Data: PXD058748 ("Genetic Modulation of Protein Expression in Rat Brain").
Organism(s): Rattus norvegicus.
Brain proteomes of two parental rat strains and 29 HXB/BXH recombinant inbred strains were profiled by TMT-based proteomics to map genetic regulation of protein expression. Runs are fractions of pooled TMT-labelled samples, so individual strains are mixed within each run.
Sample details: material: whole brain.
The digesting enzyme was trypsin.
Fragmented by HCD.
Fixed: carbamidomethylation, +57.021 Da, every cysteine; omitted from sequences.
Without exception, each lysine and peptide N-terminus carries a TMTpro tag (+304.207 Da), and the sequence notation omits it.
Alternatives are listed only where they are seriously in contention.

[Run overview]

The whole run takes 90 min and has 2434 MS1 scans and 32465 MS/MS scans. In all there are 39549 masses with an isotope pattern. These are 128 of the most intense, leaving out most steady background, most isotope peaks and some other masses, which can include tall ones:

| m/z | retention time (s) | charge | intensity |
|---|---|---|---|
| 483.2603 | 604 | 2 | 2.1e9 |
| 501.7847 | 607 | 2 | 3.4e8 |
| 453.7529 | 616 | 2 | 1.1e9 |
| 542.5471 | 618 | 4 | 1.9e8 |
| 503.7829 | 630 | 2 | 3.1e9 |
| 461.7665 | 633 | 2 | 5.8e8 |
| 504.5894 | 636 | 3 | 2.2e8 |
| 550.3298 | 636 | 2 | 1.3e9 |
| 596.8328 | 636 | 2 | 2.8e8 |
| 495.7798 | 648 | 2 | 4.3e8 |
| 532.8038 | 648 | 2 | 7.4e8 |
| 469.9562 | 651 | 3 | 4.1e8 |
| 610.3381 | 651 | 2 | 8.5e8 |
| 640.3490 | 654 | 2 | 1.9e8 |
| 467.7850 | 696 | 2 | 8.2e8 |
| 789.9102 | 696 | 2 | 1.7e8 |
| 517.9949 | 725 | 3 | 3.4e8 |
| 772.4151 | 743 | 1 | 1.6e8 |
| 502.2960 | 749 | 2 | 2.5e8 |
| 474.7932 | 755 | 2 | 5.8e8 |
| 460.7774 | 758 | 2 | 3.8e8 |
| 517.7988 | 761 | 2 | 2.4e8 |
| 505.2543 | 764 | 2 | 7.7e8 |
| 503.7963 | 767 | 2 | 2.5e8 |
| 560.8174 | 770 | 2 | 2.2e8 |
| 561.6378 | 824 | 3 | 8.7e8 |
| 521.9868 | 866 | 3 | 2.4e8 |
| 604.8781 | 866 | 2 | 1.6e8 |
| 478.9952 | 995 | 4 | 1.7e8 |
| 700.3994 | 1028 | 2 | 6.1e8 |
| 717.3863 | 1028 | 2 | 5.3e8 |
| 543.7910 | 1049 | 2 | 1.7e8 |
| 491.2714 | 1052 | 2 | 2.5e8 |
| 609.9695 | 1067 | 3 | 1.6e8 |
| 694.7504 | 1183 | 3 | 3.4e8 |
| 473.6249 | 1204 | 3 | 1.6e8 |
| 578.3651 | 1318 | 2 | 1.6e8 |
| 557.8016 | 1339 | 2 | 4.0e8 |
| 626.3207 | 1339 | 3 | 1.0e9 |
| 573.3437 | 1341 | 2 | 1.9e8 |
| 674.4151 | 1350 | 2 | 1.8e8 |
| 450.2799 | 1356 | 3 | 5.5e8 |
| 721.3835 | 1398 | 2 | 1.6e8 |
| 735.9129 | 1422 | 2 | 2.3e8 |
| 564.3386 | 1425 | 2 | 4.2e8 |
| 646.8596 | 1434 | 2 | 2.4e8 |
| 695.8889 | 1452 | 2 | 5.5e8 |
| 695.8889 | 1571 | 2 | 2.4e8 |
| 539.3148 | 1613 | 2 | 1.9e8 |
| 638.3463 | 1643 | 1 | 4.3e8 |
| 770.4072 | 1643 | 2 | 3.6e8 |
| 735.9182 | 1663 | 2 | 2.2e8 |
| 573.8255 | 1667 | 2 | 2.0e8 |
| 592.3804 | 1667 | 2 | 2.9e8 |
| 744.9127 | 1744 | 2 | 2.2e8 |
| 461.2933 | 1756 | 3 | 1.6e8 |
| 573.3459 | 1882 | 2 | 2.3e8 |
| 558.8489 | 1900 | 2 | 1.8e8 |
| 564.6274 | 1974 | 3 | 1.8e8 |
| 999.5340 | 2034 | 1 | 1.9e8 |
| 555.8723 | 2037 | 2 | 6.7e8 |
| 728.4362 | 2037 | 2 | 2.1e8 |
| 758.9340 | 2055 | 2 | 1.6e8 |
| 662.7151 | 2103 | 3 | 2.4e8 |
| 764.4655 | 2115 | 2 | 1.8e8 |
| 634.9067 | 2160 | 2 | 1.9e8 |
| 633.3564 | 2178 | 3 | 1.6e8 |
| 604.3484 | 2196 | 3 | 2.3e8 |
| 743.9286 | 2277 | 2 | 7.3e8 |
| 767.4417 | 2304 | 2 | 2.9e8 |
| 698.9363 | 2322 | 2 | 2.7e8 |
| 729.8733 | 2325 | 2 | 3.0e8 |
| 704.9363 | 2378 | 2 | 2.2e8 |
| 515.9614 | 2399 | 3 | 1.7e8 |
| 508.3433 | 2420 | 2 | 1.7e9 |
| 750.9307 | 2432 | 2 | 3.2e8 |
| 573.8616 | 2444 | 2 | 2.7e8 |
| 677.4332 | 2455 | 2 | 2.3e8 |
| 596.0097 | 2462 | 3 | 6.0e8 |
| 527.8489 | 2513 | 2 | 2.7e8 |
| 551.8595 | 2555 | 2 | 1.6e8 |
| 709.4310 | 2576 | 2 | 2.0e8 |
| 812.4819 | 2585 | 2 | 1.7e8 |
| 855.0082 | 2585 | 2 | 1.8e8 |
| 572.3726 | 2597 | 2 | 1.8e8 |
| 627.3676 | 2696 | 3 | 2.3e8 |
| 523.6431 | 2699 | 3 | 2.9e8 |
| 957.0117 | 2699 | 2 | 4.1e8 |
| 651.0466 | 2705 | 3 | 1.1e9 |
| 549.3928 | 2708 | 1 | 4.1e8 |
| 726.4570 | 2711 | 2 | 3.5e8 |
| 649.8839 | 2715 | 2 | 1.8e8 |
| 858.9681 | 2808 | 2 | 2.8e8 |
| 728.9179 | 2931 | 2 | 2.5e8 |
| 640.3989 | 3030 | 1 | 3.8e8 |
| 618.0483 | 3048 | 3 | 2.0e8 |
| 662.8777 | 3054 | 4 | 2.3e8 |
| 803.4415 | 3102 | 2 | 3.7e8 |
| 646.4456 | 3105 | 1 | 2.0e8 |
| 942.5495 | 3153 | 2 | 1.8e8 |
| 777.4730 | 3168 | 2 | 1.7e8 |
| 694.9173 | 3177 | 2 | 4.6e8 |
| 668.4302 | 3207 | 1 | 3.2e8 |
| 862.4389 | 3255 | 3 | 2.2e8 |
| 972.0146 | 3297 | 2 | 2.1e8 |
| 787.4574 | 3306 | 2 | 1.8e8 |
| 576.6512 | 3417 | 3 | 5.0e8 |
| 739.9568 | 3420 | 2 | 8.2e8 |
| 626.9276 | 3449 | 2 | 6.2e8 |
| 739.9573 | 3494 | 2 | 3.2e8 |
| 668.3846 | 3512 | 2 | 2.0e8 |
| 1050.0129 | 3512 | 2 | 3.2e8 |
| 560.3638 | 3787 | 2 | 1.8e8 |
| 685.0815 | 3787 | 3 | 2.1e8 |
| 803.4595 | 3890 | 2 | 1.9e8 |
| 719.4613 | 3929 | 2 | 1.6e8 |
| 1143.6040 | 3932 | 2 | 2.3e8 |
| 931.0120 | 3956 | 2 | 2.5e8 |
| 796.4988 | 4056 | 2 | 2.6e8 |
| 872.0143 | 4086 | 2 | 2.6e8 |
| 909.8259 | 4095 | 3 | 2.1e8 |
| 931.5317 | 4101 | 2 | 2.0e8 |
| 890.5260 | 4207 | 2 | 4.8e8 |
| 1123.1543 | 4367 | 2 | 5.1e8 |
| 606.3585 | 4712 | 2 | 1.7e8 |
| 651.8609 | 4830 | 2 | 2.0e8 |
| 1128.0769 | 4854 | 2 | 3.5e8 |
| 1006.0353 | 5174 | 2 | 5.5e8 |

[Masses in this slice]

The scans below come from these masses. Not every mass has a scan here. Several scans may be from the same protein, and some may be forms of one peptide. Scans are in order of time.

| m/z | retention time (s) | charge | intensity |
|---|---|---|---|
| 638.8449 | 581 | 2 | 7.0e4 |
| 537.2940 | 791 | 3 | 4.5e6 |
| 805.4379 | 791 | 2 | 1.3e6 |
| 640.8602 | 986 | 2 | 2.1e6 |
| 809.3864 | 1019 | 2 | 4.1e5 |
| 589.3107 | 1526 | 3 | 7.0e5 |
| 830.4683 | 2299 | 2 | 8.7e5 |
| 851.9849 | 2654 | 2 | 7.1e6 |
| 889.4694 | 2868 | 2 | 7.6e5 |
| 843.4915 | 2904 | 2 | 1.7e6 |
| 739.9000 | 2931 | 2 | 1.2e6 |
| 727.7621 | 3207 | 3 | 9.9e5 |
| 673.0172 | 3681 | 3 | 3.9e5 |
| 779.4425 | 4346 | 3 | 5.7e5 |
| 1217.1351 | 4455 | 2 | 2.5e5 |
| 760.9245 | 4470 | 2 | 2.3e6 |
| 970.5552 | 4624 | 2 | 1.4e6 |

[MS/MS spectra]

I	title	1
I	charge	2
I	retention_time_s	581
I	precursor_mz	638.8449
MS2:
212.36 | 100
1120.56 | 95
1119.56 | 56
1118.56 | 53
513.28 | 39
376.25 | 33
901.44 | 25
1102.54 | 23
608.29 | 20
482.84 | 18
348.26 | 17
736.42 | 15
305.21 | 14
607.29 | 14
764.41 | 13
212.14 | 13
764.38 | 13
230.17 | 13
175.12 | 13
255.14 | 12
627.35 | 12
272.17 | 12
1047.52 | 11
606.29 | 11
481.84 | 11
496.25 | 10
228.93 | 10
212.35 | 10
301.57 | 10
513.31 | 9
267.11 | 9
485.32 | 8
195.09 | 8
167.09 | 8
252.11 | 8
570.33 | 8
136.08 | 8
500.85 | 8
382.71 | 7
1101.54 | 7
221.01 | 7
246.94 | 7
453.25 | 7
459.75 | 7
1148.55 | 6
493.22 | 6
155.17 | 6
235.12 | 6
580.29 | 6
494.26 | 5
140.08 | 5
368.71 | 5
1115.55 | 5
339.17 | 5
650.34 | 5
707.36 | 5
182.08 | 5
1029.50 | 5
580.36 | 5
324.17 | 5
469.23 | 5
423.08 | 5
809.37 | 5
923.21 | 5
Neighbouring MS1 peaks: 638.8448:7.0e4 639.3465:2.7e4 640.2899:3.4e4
Rank 1: AHGGHPGSPR
Confidence: confident
From: Proline-rich transmembrane protein 2 (Prrt2, D3ZFB6)
Matched peaks: 175.12 -> y1+, 272.17 -> y2+, 513.28 -> y5+, 650.34 -> y6+, 707.36 -> y7+, 764.38 -> y8+, 901.44 -> y9+, 376.25 -> b1+, 513.31 -> b2+, 570.33 -> b3+, 627.35 -> b4+, 764.41 -> b5+, 382.71 -> b5++, 459.75 -> b7++, 255.14 -> y2-NH3+, 496.25 -> y5-NH3+, 494.26 -> b8-H2O++, 348.26 -> a1+, 485.32 -> a2+, 736.42 -> a5+, 252.11 -> int. HGG, 339.17 -> int. PGSP, 305.21 -> cleaved tag

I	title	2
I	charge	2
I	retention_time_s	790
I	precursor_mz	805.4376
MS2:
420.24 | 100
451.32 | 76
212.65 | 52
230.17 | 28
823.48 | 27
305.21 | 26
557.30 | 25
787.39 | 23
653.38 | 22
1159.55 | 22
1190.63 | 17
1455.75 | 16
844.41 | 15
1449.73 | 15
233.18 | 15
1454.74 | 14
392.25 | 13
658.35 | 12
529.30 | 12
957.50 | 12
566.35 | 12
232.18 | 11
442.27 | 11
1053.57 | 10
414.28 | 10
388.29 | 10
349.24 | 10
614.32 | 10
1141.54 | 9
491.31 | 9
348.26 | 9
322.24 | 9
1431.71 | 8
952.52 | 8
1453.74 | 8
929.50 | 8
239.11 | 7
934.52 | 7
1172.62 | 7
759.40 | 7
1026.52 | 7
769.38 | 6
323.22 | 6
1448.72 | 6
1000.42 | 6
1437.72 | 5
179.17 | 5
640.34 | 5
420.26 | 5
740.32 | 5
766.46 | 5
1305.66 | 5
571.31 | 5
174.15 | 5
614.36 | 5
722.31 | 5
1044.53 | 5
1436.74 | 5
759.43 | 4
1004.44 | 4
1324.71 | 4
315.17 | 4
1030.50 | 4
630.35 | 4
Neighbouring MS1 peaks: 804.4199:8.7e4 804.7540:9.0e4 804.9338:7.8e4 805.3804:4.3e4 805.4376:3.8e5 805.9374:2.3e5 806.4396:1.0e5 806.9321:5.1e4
Rank 1: DHTEGLSDK
Confidence: confident
From: Metabolism of cobalamin associated A (Mmaa, A0ABK0LT57)
Matched peaks: 451.32 -> y1+, 566.35 -> y2+, 653.38 -> y3+, 766.46 -> y4+, 823.48 -> y5+, 952.52 -> y6+, 1053.57 -> y7+, 1190.63 -> y8+, 420.24 -> b1+, 557.30 -> b2+, 658.35 -> b3+, 787.39 -> b4+, 844.41 -> b5+, 957.50 -> b6+, 1044.53 -> b7+, 1159.55 -> b8+, 934.52 -> y6-H2O+, 1172.62 -> y8-H2O+, 640.34 -> b3-H2O+, 769.38 -> b4-H2O+, 1026.52 -> b7-H2O+, 1141.54 -> b8-H2O+, 392.25 -> a1+, 529.30 -> a2+, 630.35 -> a3+, 759.40 -> a4+, 929.50 -> a6+, 239.11 -> int. HT, 305.21 -> cleaved tag

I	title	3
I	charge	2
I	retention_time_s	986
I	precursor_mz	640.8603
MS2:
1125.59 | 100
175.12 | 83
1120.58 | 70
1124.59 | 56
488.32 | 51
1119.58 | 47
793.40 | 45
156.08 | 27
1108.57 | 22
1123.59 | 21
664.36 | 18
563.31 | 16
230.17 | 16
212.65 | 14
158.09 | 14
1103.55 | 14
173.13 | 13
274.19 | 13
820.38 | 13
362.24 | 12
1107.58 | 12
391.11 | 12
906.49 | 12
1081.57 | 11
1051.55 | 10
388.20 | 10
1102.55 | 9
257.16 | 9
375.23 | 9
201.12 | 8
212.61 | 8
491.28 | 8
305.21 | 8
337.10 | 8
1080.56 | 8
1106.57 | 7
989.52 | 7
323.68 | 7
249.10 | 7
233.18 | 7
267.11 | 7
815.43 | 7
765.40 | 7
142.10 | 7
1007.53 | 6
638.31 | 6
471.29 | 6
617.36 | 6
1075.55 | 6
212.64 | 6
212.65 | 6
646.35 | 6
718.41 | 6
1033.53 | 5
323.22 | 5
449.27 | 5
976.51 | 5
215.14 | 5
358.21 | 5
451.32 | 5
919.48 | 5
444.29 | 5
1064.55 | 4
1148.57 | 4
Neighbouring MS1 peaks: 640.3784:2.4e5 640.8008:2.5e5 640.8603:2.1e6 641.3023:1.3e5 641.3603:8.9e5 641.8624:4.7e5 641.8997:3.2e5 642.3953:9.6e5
Rank 1: GSNTELTVR
Confidence: confident
From: Neural cell adhesion molecule 2 (Ncam2, Q6RKB3)
Matched peaks: 175.12 -> y1+, 274.19 -> y2+, 375.23 -> y3+, 488.32 -> y4+, 617.36 -> y5+, 718.41 -> y6+, 919.48 -> y8+, 362.24 -> b1+, 449.27 -> b2+, 563.31 -> b3+, 664.36 -> b4+, 793.40 -> b5+, 906.49 -> b6+, 1007.53 -> b7+, 158.09 -> y1-NH3+, 257.16 -> y2-NH3+, 358.21 -> y3-NH3+, 471.29 -> y4-NH3+, 815.43 -> y7-NH3+, 646.35 -> b4-H2O+, 989.52 -> b7-H2O+, 765.40 -> a5+, 305.21 -> cleaved tag

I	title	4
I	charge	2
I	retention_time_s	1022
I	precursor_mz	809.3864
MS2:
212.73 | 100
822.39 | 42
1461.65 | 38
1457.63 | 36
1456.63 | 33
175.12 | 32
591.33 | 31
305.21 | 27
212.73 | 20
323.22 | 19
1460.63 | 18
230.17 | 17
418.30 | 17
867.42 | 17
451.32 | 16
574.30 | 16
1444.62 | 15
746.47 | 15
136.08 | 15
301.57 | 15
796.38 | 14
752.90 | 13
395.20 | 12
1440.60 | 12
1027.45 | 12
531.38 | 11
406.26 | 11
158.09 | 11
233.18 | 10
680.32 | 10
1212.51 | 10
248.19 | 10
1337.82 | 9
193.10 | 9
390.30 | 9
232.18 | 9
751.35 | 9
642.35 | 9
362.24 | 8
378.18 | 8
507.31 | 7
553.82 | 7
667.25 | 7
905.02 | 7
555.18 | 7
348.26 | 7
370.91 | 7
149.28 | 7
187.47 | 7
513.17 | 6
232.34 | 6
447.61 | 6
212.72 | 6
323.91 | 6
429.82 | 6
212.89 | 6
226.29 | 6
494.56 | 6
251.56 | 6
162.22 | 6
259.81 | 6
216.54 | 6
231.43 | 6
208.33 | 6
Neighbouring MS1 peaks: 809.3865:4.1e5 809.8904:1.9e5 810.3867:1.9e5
Rank 1: TTCEACPVGYR
Confidence: confident
From: von Willebrand factor (Vwf, F1M957)
Matched peaks: 175.12 -> y1+, 395.20 -> y3+, 591.33 -> y5+, 751.35 -> y6+, 822.39 -> y7+, 1212.51 -> y10+, 406.26 -> b1+, 507.31 -> b2+, 796.38 -> b4+, 867.42 -> b5+, 1027.45 -> b6+, 158.09 -> y1-NH3+, 378.18 -> y3-NH3+, 574.30 -> y5-NH3+, 136.08 -> Y immonium, 305.21 -> cleaved tag

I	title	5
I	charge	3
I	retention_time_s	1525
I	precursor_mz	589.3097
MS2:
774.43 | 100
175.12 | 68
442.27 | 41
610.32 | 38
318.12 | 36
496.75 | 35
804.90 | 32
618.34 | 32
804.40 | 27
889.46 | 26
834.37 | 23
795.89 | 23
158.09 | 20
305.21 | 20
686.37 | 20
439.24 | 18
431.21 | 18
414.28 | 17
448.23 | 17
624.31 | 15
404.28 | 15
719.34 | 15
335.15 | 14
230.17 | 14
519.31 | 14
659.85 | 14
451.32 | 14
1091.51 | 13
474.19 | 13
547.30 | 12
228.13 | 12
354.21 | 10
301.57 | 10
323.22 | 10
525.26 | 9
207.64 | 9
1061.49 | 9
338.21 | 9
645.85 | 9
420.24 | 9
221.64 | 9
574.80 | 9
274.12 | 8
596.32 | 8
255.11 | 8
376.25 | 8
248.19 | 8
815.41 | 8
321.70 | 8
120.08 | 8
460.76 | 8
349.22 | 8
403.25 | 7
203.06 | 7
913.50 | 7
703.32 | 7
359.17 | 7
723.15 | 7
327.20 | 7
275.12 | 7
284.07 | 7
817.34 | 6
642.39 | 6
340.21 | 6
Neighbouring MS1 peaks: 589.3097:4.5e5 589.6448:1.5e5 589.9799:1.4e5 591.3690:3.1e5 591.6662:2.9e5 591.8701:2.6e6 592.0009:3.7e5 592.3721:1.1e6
Rank 1: VDRSDDGVAVICR
Confidence: confident
From: Cell adhesion molecule 2 (Cadm2, Q1WIM2)
Matched peaks: 175.12 -> y1+, 335.15 -> y2+, 448.23 -> y3+, 547.30 -> y4+, 618.34 -> y5+, 774.43 -> y7+, 889.46 -> y8+, 1091.51 -> y10+, 624.31 -> y11++, 404.28 -> b1+, 519.31 -> b2+, 338.21 -> b3++, 439.24 -> b5++, 496.75 -> b6++, 525.26 -> b7++, 574.80 -> b8++, 610.32 -> b9++, 659.85 -> b10++, 158.09 -> y1-NH3+, 318.12 -> y2-NH3+, 431.21 -> y3-NH3+, 228.13 -> int. GVA, 274.12 -> int. IC, 327.20 -> int. GVAV, 359.17 -> int. DRS, 474.19 -> int. DRSD, 305.21 -> cleaved tag

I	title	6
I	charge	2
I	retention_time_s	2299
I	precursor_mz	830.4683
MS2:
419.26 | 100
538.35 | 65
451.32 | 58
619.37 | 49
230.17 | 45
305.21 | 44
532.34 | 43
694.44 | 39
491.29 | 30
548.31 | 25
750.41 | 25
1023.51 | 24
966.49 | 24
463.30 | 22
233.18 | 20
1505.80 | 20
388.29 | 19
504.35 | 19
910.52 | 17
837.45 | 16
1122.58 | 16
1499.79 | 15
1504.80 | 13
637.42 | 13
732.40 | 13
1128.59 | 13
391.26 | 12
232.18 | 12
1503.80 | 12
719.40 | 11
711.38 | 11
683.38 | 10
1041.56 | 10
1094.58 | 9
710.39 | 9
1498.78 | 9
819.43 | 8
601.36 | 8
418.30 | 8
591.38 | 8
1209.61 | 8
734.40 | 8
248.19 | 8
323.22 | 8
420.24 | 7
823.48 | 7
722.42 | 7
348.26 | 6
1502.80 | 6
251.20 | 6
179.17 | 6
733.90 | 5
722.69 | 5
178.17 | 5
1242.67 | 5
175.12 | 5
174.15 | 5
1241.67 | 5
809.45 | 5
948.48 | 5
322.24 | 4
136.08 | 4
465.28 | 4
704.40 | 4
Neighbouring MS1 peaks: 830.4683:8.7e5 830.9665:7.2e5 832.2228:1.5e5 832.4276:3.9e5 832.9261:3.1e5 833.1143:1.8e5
Rank 1: NLSMSEGVSK
Confidence: confident
From: Krev interaction trapped protein 1 (Krit1, A6K277)
Matched peaks: 451.32 -> y1+, 538.35 -> y2+, 637.42 -> y3+, 694.44 -> y4+, 823.48 -> y5+, 910.52 -> y6+, 1041.56 -> y7+, 1128.59 -> y8+, 1241.67 -> y9+, 419.26 -> b1+, 532.34 -> b2+, 619.37 -> b3+, 750.41 -> b4+, 837.45 -> b5+, 966.49 -> b6+, 1023.51 -> b7+, 1122.58 -> b8+, 1209.61 -> b9+, 601.36 -> b3-H2O+, 732.40 -> b4-H2O+, 819.43 -> b5-H2O+, 948.48 -> b6-H2O+, 391.26 -> a1+, 504.35 -> a2+, 591.38 -> a3+, 722.42 -> a4+, 809.45 -> a5+, 1094.58 -> a8+, 305.21 -> cleaved tag, 1242.67 -> y9+ iso1

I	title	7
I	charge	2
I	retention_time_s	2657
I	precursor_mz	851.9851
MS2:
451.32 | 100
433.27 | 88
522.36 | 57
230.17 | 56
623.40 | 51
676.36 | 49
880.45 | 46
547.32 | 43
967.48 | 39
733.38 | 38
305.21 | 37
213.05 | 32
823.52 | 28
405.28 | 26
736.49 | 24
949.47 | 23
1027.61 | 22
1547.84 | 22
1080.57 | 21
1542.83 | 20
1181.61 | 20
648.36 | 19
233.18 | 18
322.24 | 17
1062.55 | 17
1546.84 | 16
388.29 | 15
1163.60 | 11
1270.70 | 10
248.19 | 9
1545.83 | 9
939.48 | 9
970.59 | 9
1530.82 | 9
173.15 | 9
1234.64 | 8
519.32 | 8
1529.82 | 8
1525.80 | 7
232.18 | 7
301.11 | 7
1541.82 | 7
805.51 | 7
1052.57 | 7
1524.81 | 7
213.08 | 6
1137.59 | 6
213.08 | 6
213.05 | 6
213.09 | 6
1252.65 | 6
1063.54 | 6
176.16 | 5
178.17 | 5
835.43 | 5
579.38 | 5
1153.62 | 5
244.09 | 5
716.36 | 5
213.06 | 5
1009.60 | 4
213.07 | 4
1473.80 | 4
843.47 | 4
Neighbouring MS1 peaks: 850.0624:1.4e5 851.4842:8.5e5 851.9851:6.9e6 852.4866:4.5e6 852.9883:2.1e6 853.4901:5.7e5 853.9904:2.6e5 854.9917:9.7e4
Rank 1: QNEGFSLTAK
Confidence: confident
From: Complement C3 (C3, P01026)
Matched peaks: 451.32 -> y1+, 522.36 -> y2+, 623.40 -> y3+, 736.49 -> y4+, 823.52 -> y5+, 970.59 -> y6+, 1027.61 -> y7+, 1270.70 -> y9+, 433.27 -> b1+, 547.32 -> b2+, 676.36 -> b3+, 733.38 -> b4+, 880.45 -> b5+, 967.48 -> b6+, 1080.57 -> b7+, 1181.61 -> b8+, 1252.65 -> b9+, 805.51 -> y5-H2O+, 1009.60 -> y7-H2O+, 716.36 -> b4-NH3+, 949.47 -> b6-H2O+, 1062.55 -> b7-H2O+, 1063.54 -> b7-NH3+, 1163.60 -> b8-H2O+, 1234.64 -> b9-H2O+, 405.28 -> a1+, 519.32 -> a2+, 648.36 -> a3+, 939.48 -> a6+, 1052.57 -> a7+, 1153.62 -> a8+, 843.47 -> precursor-NH3++, 244.09 -> int. NE, 301.11 -> int. NEG, 305.21 -> cleaved tag

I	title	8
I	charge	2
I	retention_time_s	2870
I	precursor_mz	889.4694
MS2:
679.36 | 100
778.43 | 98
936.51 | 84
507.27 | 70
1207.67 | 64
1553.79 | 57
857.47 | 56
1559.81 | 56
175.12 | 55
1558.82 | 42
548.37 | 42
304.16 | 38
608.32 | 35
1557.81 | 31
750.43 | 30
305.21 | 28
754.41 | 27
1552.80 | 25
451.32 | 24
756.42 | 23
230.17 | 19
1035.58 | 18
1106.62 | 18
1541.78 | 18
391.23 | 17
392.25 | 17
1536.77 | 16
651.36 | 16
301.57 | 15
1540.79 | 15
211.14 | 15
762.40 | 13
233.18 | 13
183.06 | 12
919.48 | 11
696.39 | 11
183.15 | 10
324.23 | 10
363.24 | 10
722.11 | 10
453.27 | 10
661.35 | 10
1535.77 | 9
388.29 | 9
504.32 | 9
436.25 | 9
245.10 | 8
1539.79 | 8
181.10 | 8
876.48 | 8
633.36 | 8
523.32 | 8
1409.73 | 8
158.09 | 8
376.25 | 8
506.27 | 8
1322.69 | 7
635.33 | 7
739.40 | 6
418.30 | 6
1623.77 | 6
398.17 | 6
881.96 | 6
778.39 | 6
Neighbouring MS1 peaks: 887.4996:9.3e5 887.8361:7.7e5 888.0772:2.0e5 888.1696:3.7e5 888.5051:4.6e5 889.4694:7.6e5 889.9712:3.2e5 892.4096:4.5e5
Rank 1: SDTAVPM(ox)PLLEER
Confidence: confident
From: Queuosine 5'-phosphate N-glycosylase/hydrolase (Qng1, A6KAK3)
Matched peaks: 175.12 -> y1+, 304.16 -> y2+, 756.42 -> y6+, 392.25 -> b1+, 507.27 -> b2+, 608.32 -> b3+, 679.36 -> b4+, 778.43 -> b5+, 158.09 -> y1-NH3+, 739.40 -> y6-NH3+, 936.51 -> y8-CH4SO+, 1035.58 -> y9-CH4SO+, 1106.62 -> y10-CH4SO+, 1207.67 -> y11-CH4SO+, 1322.69 -> y12-CH4SO+, 661.35 -> b4-H2O+, 857.47 -> b6-H2O+, 651.36 -> a4+, 750.43 -> a5+, 324.23 -> int. PLL, 453.27 -> int. PLLE, 305.21 -> cleaved tag

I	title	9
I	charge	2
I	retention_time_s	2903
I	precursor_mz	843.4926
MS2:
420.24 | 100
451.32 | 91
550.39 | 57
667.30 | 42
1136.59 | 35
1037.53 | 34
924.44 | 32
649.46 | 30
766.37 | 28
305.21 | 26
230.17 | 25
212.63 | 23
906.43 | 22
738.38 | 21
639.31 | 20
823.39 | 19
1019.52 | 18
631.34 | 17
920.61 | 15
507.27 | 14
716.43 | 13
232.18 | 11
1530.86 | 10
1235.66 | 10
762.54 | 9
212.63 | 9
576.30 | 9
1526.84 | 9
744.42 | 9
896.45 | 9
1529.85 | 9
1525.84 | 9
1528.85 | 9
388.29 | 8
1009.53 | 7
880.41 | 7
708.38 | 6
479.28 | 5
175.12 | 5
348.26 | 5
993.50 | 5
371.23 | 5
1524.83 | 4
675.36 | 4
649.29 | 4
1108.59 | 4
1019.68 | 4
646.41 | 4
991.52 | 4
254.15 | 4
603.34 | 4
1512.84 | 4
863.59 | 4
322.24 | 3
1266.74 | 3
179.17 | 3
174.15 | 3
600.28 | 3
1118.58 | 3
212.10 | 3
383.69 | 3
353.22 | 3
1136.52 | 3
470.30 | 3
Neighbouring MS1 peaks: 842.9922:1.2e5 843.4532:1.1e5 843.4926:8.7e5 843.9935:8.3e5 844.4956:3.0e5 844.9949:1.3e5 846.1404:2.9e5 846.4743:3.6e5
Rank 1: DSCVGTLVVK
Confidence: confident
From: Complement C3 (C3, P01026)
Matched peaks: 451.32 -> y1+, 550.39 -> y2+, 649.46 -> y3+, 762.54 -> y4+, 863.59 -> y5+, 920.61 -> y6+, 1019.68 -> y7+, 1266.74 -> y9+, 420.24 -> b1+, 507.27 -> b2+, 667.30 -> b3+, 766.37 -> b4+, 823.39 -> b5+, 924.44 -> b6+, 1037.53 -> b7+, 1136.59 -> b8+, 1235.66 -> b9+, 649.29 -> b3-H2O+, 906.43 -> b6-H2O+, 1019.52 -> b7-H2O+, 1118.58 -> b8-H2O+, 479.28 -> a2+, 639.31 -> a3+, 738.38 -> a4+, 896.45 -> a6+, 1009.53 -> a7+, 1108.59 -> a8+, 371.23 -> int. VGTL, 305.21 -> cleaved tag

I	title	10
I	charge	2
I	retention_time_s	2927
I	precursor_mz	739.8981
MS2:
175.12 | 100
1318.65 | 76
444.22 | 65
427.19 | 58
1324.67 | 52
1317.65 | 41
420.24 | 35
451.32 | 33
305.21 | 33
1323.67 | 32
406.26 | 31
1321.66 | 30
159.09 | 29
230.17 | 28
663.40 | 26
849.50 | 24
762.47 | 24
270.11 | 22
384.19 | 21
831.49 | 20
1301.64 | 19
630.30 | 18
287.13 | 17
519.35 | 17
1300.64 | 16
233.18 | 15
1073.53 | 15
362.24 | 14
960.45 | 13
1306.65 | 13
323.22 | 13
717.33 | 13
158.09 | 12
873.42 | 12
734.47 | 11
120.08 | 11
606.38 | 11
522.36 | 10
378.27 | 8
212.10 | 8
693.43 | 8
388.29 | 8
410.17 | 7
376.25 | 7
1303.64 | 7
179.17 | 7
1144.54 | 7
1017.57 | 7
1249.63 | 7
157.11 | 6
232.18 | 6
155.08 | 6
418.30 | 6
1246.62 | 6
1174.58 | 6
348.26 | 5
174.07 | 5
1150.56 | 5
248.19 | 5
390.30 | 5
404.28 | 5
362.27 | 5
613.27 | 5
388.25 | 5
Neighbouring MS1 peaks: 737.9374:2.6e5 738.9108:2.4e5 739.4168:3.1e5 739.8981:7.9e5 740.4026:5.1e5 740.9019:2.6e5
Rank 1: TLSGVSWPGDR
Confidence: confident
From: Delphilin (Grid2ip, A0A8I6A1R4)
Matched peaks: 175.12 -> y1+, 444.22 -> y4+, 630.30 -> y5+, 717.33 -> y6+, 873.42 -> y8+, 960.45 -> y9+, 1073.53 -> y10+, 406.26 -> b1+, 519.35 -> b2+, 606.38 -> b3+, 663.40 -> b4+, 762.47 -> b5+, 849.50 -> b6+, 157.11 -> y1-H2O+, 158.09 -> y1-NH3+, 427.19 -> y4-NH3+, 613.27 -> y5-NH3+, 831.49 -> b6-H2O+, 1017.57 -> b7-H2O+, 378.27 -> a1+, 734.47 -> a5+, 155.08 -> int. PG, 270.11 -> int. PGD, 159.09 -> W immonium, 305.21 -> cleaved tag

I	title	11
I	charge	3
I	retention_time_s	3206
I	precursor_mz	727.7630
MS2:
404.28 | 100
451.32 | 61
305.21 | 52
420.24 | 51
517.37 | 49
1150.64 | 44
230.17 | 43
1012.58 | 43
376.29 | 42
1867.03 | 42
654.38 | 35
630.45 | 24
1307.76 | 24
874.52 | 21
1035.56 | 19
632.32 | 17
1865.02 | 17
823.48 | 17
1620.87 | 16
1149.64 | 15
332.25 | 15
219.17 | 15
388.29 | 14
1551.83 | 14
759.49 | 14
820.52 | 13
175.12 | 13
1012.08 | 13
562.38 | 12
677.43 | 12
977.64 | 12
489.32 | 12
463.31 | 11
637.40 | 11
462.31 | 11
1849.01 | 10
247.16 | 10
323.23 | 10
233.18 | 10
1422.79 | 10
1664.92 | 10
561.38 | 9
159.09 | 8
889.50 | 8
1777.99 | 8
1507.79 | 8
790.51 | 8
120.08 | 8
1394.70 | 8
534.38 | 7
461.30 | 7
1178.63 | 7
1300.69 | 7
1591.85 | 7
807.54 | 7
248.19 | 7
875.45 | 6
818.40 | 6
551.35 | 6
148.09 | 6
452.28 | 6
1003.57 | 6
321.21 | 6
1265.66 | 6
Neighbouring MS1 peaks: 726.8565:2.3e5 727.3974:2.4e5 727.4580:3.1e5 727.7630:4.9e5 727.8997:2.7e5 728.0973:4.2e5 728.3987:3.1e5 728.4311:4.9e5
Rank 1: VLIEDGSGEAVLSRK
Confidence: confident
From: Complement C3 (C3, P01026)
Matched peaks: 451.32 -> y1+, 807.54 -> y4+, 977.64 -> y6+, 489.32 -> y6++, 1307.76 -> y10+, 654.38 -> y10++, 1422.79 -> y11+, 1551.83 -> y12+, 1664.92 -> y13+, 1777.99 -> y14+, 889.50 -> y14++, 404.28 -> b1+, 517.37 -> b2+, 630.45 -> b3+, 759.49 -> b4+, 874.52 -> b5+, 677.43 -> y3-NH3+, 790.51 -> y4-NH3+, 376.29 -> a1+, 305.21 -> cleaved tag

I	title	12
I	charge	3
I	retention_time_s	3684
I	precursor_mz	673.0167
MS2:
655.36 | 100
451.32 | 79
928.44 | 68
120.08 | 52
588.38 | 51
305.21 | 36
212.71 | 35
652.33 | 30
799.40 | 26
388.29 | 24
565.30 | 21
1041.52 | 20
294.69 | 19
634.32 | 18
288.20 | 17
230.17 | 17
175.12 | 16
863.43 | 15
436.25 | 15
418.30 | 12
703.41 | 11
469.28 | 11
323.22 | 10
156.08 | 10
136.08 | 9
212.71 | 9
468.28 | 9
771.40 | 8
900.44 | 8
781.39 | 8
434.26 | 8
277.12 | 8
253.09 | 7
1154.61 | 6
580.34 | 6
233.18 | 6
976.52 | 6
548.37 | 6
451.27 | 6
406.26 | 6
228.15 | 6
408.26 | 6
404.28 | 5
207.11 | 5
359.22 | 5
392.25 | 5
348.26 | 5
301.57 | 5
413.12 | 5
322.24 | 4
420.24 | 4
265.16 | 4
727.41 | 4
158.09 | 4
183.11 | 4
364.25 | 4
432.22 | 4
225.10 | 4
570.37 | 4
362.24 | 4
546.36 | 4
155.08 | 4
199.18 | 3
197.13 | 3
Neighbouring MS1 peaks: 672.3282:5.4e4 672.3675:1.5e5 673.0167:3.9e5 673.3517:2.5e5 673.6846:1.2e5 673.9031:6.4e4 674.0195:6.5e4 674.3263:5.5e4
Rank 1: MESFELLCDHK
Confidence: confident
From: Regulator of microtubule dynamics protein 2 (Rmdn2, Q498D5)
Matched peaks: 451.32 -> y1+, 588.38 -> y2+, 294.69 -> y2++, 703.41 -> y3+, 863.43 -> y4+, 432.22 -> y4++, 976.52 -> y5+, 436.25 -> b1+, 565.30 -> b2+, 652.33 -> b3+, 799.40 -> b4+, 928.44 -> b5+, 1041.52 -> b6+, 1154.61 -> b7+, 570.37 -> y2-H2O+, 634.32 -> b3-H2O+, 781.39 -> b4-H2O+, 408.26 -> a1+, 771.40 -> a4+, 900.44 -> a5+, 225.10 -> int. DH-CO, 253.09 -> int. DH, 277.12 -> int. FE, 413.12 -> int. CDH, 120.08 -> F immonium, 305.21 -> cleaved tag

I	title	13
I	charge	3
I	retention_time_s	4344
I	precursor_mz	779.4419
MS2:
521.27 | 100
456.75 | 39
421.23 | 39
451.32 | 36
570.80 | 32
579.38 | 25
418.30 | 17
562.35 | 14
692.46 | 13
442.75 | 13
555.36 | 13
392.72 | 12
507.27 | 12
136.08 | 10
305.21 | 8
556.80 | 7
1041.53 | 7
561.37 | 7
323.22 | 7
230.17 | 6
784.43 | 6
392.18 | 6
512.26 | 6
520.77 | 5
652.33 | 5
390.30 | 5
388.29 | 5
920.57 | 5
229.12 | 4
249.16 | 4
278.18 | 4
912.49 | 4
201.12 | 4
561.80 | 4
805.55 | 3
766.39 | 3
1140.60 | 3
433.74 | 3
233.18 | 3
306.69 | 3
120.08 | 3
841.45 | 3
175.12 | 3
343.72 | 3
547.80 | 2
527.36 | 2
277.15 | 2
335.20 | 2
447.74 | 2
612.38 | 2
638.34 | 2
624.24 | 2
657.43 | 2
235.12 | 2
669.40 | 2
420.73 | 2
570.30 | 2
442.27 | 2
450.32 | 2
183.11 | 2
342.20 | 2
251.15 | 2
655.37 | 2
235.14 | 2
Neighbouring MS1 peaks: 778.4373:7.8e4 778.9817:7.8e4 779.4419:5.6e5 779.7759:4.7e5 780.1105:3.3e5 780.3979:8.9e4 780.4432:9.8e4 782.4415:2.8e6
Rank 1: IHGGDGAEVYIDLLQK
Confidence: confident
From: Gamma-tubulin complex component (Tubgcp2, A6HXD6)
Matched peaks: 451.32 -> y1+, 579.38 -> y2+, 692.46 -> y3+, 805.55 -> y4+, 920.57 -> y5+, 418.30 -> b1+, 555.36 -> b2+, 278.18 -> b2++, 612.38 -> b3+, 306.69 -> b3++, 669.40 -> b4+, 335.20 -> b4++, 784.43 -> b5+, 392.72 -> b5++, 841.45 -> b6+, 421.23 -> b6++, 912.49 -> b7+, 456.75 -> b7++, 1041.53 -> b8+, 521.27 -> b8++, 1140.60 -> b9+, 570.80 -> b9++, 652.33 -> b10++, 766.39 -> b12++, 561.37 -> y2-H2O+, 562.35 -> y2-NH3+, 447.74 -> b7-H2O++, 512.26 -> b8-H2O++, 561.80 -> b9-H2O++, 390.30 -> a1+, 527.36 -> a2+, 201.12 -> int. EV-CO, 229.12 -> int. EV, 249.16 -> int. YI-CO, 277.15 -> int. YI, 342.20 -> int. IDL, 392.18 -> int. EVY, 136.08 -> Y immonium, 305.21 -> cleaved tag

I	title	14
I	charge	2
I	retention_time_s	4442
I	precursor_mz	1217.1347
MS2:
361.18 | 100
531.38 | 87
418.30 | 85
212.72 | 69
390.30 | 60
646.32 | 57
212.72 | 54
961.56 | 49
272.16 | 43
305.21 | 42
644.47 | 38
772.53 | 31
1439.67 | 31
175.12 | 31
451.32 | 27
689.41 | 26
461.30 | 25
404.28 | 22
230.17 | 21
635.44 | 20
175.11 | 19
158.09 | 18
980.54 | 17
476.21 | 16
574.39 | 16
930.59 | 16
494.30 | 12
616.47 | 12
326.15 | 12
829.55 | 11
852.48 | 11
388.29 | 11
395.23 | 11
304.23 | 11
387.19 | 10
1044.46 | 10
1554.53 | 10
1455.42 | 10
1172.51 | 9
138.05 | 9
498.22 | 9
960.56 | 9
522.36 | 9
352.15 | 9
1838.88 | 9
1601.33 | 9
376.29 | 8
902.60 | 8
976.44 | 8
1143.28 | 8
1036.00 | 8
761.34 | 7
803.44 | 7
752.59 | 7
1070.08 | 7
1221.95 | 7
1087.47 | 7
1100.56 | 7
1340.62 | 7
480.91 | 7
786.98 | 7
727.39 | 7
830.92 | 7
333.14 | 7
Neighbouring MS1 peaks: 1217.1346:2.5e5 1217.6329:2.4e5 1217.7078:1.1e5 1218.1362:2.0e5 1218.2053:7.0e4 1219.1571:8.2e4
Rank 1: ILLQGTPVAQM(ox)AEDAVDGER
Confidence: confident
From: Complement C3 (C3, P01026)
Matched peaks: 175.12 -> y1+, 361.18 -> y3+, 476.21 -> y4+, 646.32 -> y6+, 761.34 -> y7+, 418.30 -> b1+, 531.38 -> b2+, 644.47 -> b3+, 772.53 -> b4+, 829.55 -> b5+, 930.59 -> b6+, 158.09 -> y1-NH3+, 1044.46 -> y10-CH4SO+, 1172.51 -> y11-CH4SO+, 1439.67 -> y14-CH4SO+, 1838.88 -> y18-CH4SO+, 390.30 -> a1+, 616.47 -> a3+, 902.60 -> a6+, 305.21 -> cleaved tag

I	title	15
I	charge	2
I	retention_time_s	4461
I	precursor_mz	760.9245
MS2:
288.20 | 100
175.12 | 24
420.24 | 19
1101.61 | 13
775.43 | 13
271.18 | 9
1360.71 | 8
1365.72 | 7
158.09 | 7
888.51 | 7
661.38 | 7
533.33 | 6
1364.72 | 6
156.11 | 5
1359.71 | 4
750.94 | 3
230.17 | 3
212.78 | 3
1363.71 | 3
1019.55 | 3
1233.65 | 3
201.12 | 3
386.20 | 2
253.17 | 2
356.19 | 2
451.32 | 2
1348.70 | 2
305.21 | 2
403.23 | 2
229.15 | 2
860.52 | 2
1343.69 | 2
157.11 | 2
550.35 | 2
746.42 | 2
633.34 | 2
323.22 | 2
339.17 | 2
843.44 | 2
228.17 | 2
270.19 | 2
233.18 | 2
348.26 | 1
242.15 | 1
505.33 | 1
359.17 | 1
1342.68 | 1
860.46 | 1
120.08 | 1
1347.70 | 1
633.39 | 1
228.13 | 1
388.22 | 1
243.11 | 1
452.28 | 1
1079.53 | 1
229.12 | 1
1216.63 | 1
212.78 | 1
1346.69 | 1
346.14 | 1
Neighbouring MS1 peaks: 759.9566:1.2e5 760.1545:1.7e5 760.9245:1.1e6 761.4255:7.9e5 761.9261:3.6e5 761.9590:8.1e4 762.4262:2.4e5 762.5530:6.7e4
Rank 1: DLQNLMVDLR
Confidence: confident
From: Mitochondrial potassium channel (Ccdc51, Q5PPN7)
Matched peaks: 175.12 -> y1+, 288.20 -> y2+, 403.23 -> y3+, 633.34 -> y5+, 746.42 -> y6+, 860.46 -> y7+, 1101.61 -> y9+, 420.24 -> b1+, 533.33 -> b2+, 661.38 -> b3+, 775.43 -> b4+, 888.51 -> b5+, 1019.55 -> b6+, 1233.65 -> b8+, 157.11 -> y1-H2O+, 158.09 -> y1-NH3+, 270.19 -> y2-H2O+, 271.18 -> y2-NH3+, 386.20 -> y3-NH3+, 843.44 -> y7-NH3+, 1216.63 -> b8-NH3+, 505.33 -> a2+, 633.39 -> a3+, 860.52 -> a5+, 201.12 -> int. DL-CO, 228.13 -> int. NL, 229.12 -> int. DL, 242.15 -> int. LQ, 243.11 -> int. QN, 346.14 -> int. MVD, 356.19 -> int. LQN, 359.17 -> int. NLM, 305.21 -> cleaved tag

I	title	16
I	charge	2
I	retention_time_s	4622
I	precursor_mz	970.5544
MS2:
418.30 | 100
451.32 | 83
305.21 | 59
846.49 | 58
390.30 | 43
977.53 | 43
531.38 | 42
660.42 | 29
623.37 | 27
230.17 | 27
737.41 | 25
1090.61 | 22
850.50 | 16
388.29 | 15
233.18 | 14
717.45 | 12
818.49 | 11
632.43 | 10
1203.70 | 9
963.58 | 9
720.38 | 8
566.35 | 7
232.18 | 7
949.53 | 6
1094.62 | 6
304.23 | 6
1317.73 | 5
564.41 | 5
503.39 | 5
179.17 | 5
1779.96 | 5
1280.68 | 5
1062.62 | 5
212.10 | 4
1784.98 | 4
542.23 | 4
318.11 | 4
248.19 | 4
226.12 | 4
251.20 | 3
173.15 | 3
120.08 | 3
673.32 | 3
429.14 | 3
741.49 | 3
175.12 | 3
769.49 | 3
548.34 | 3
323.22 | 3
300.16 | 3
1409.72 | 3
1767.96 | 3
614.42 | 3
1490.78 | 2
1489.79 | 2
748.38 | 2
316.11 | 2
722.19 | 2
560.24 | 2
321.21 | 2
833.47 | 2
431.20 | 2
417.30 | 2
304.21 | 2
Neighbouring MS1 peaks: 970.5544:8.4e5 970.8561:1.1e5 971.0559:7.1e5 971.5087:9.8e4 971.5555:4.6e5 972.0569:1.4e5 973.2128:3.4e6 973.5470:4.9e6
Rank 1: LLEGEMLLNGDK
Confidence: confident
From: Queuosine 5'-phosphate N-glycosylase/hydrolase (Qng1, A6KAK3)
Matched peaks: 451.32 -> y1+, 566.35 -> y2+, 623.37 -> y3+, 737.41 -> y4+, 850.50 -> y5+, 963.58 -> y6+, 1094.62 -> y7+, 1280.68 -> y9+, 1409.72 -> y10+, 418.30 -> b1+, 531.38 -> b2+, 660.42 -> b3+, 717.45 -> b4+, 846.49 -> b5+, 977.53 -> b6+, 1090.61 -> b7+, 1203.70 -> b8+, 1317.73 -> b9+, 1489.79 -> b11+, 548.34 -> y2-H2O+, 720.38 -> y4-NH3+, 833.47 -> y5-NH3+, 390.30 -> a1+, 503.39 -> a2+, 632.43 -> a3+, 818.49 -> a5+, 949.53 -> a6+, 1062.62 -> a7+, 300.16 -> int. LEG, 316.11 -> int. EGE, 318.11 -> int. GEM, 431.20 -> int. GEML, 305.21 -> cleaved tag, 1490.78 -> b11+ iso1

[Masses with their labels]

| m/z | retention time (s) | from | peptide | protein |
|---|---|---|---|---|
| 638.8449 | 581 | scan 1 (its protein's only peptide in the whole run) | AHGGHPGSPR | Prrt2 (rests on one peptide) |
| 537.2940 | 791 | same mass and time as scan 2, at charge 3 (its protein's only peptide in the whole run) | DHTEGLSDK | Mmaa (rests on one peptide) |
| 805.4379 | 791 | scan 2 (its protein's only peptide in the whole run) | DHTEGLSDK | Mmaa (rests on one peptide) |
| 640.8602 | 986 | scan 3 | GSNTELTVR | Ncam2 |
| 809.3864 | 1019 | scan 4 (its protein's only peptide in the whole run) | TTCEACPVGYR | Vwf (rests on one peptide) |
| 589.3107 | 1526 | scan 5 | VDRSDDGVAVICR | Cadm2 |
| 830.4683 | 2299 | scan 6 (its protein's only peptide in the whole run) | NLSMSEGVSK | Krit1 (rests on one peptide) |
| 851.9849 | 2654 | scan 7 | QNEGFSLTAK | C3 |
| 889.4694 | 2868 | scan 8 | SDTAVPM(ox)PLLEER | Qng1 |
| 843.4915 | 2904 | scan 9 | DSCVGTLVVK | C3 |
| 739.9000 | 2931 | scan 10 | TLSGVSWPGDR | Grid2ip |
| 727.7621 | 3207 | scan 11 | VLIEDGSGEAVLSRK | C3 |
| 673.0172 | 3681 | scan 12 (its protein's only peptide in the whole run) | MESFELLCDHK | Rmdn2 (rests on one peptide) |
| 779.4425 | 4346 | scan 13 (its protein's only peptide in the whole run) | IHGGDGAEVYIDLLQK | Tubgcp2 (rests on one peptide) |
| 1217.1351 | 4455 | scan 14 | ILLQGTPVAQM(ox)AEDAVDGER | C3 |
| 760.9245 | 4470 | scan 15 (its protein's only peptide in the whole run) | DLQNLMVDLR | Ccdc51 (rests on one peptide) |
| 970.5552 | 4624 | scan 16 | LLEGEMLLNGDK | Qng1 |

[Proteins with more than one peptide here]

- Scans 7, 9, 11 and 14: 4 peptides of Complement C3 (C3, P01026). These scans cover residues 291-305, 556-565, 980-999 and 1326-1335 of its 1663 residues.
- Scans 8 and 16: 2 peptides of Queuosine 5'-phosphate N-glycosylase/hydrolase (Qng1, A6KAK3). These scans cover residues 136-148 and 262-273 of its 341 residues.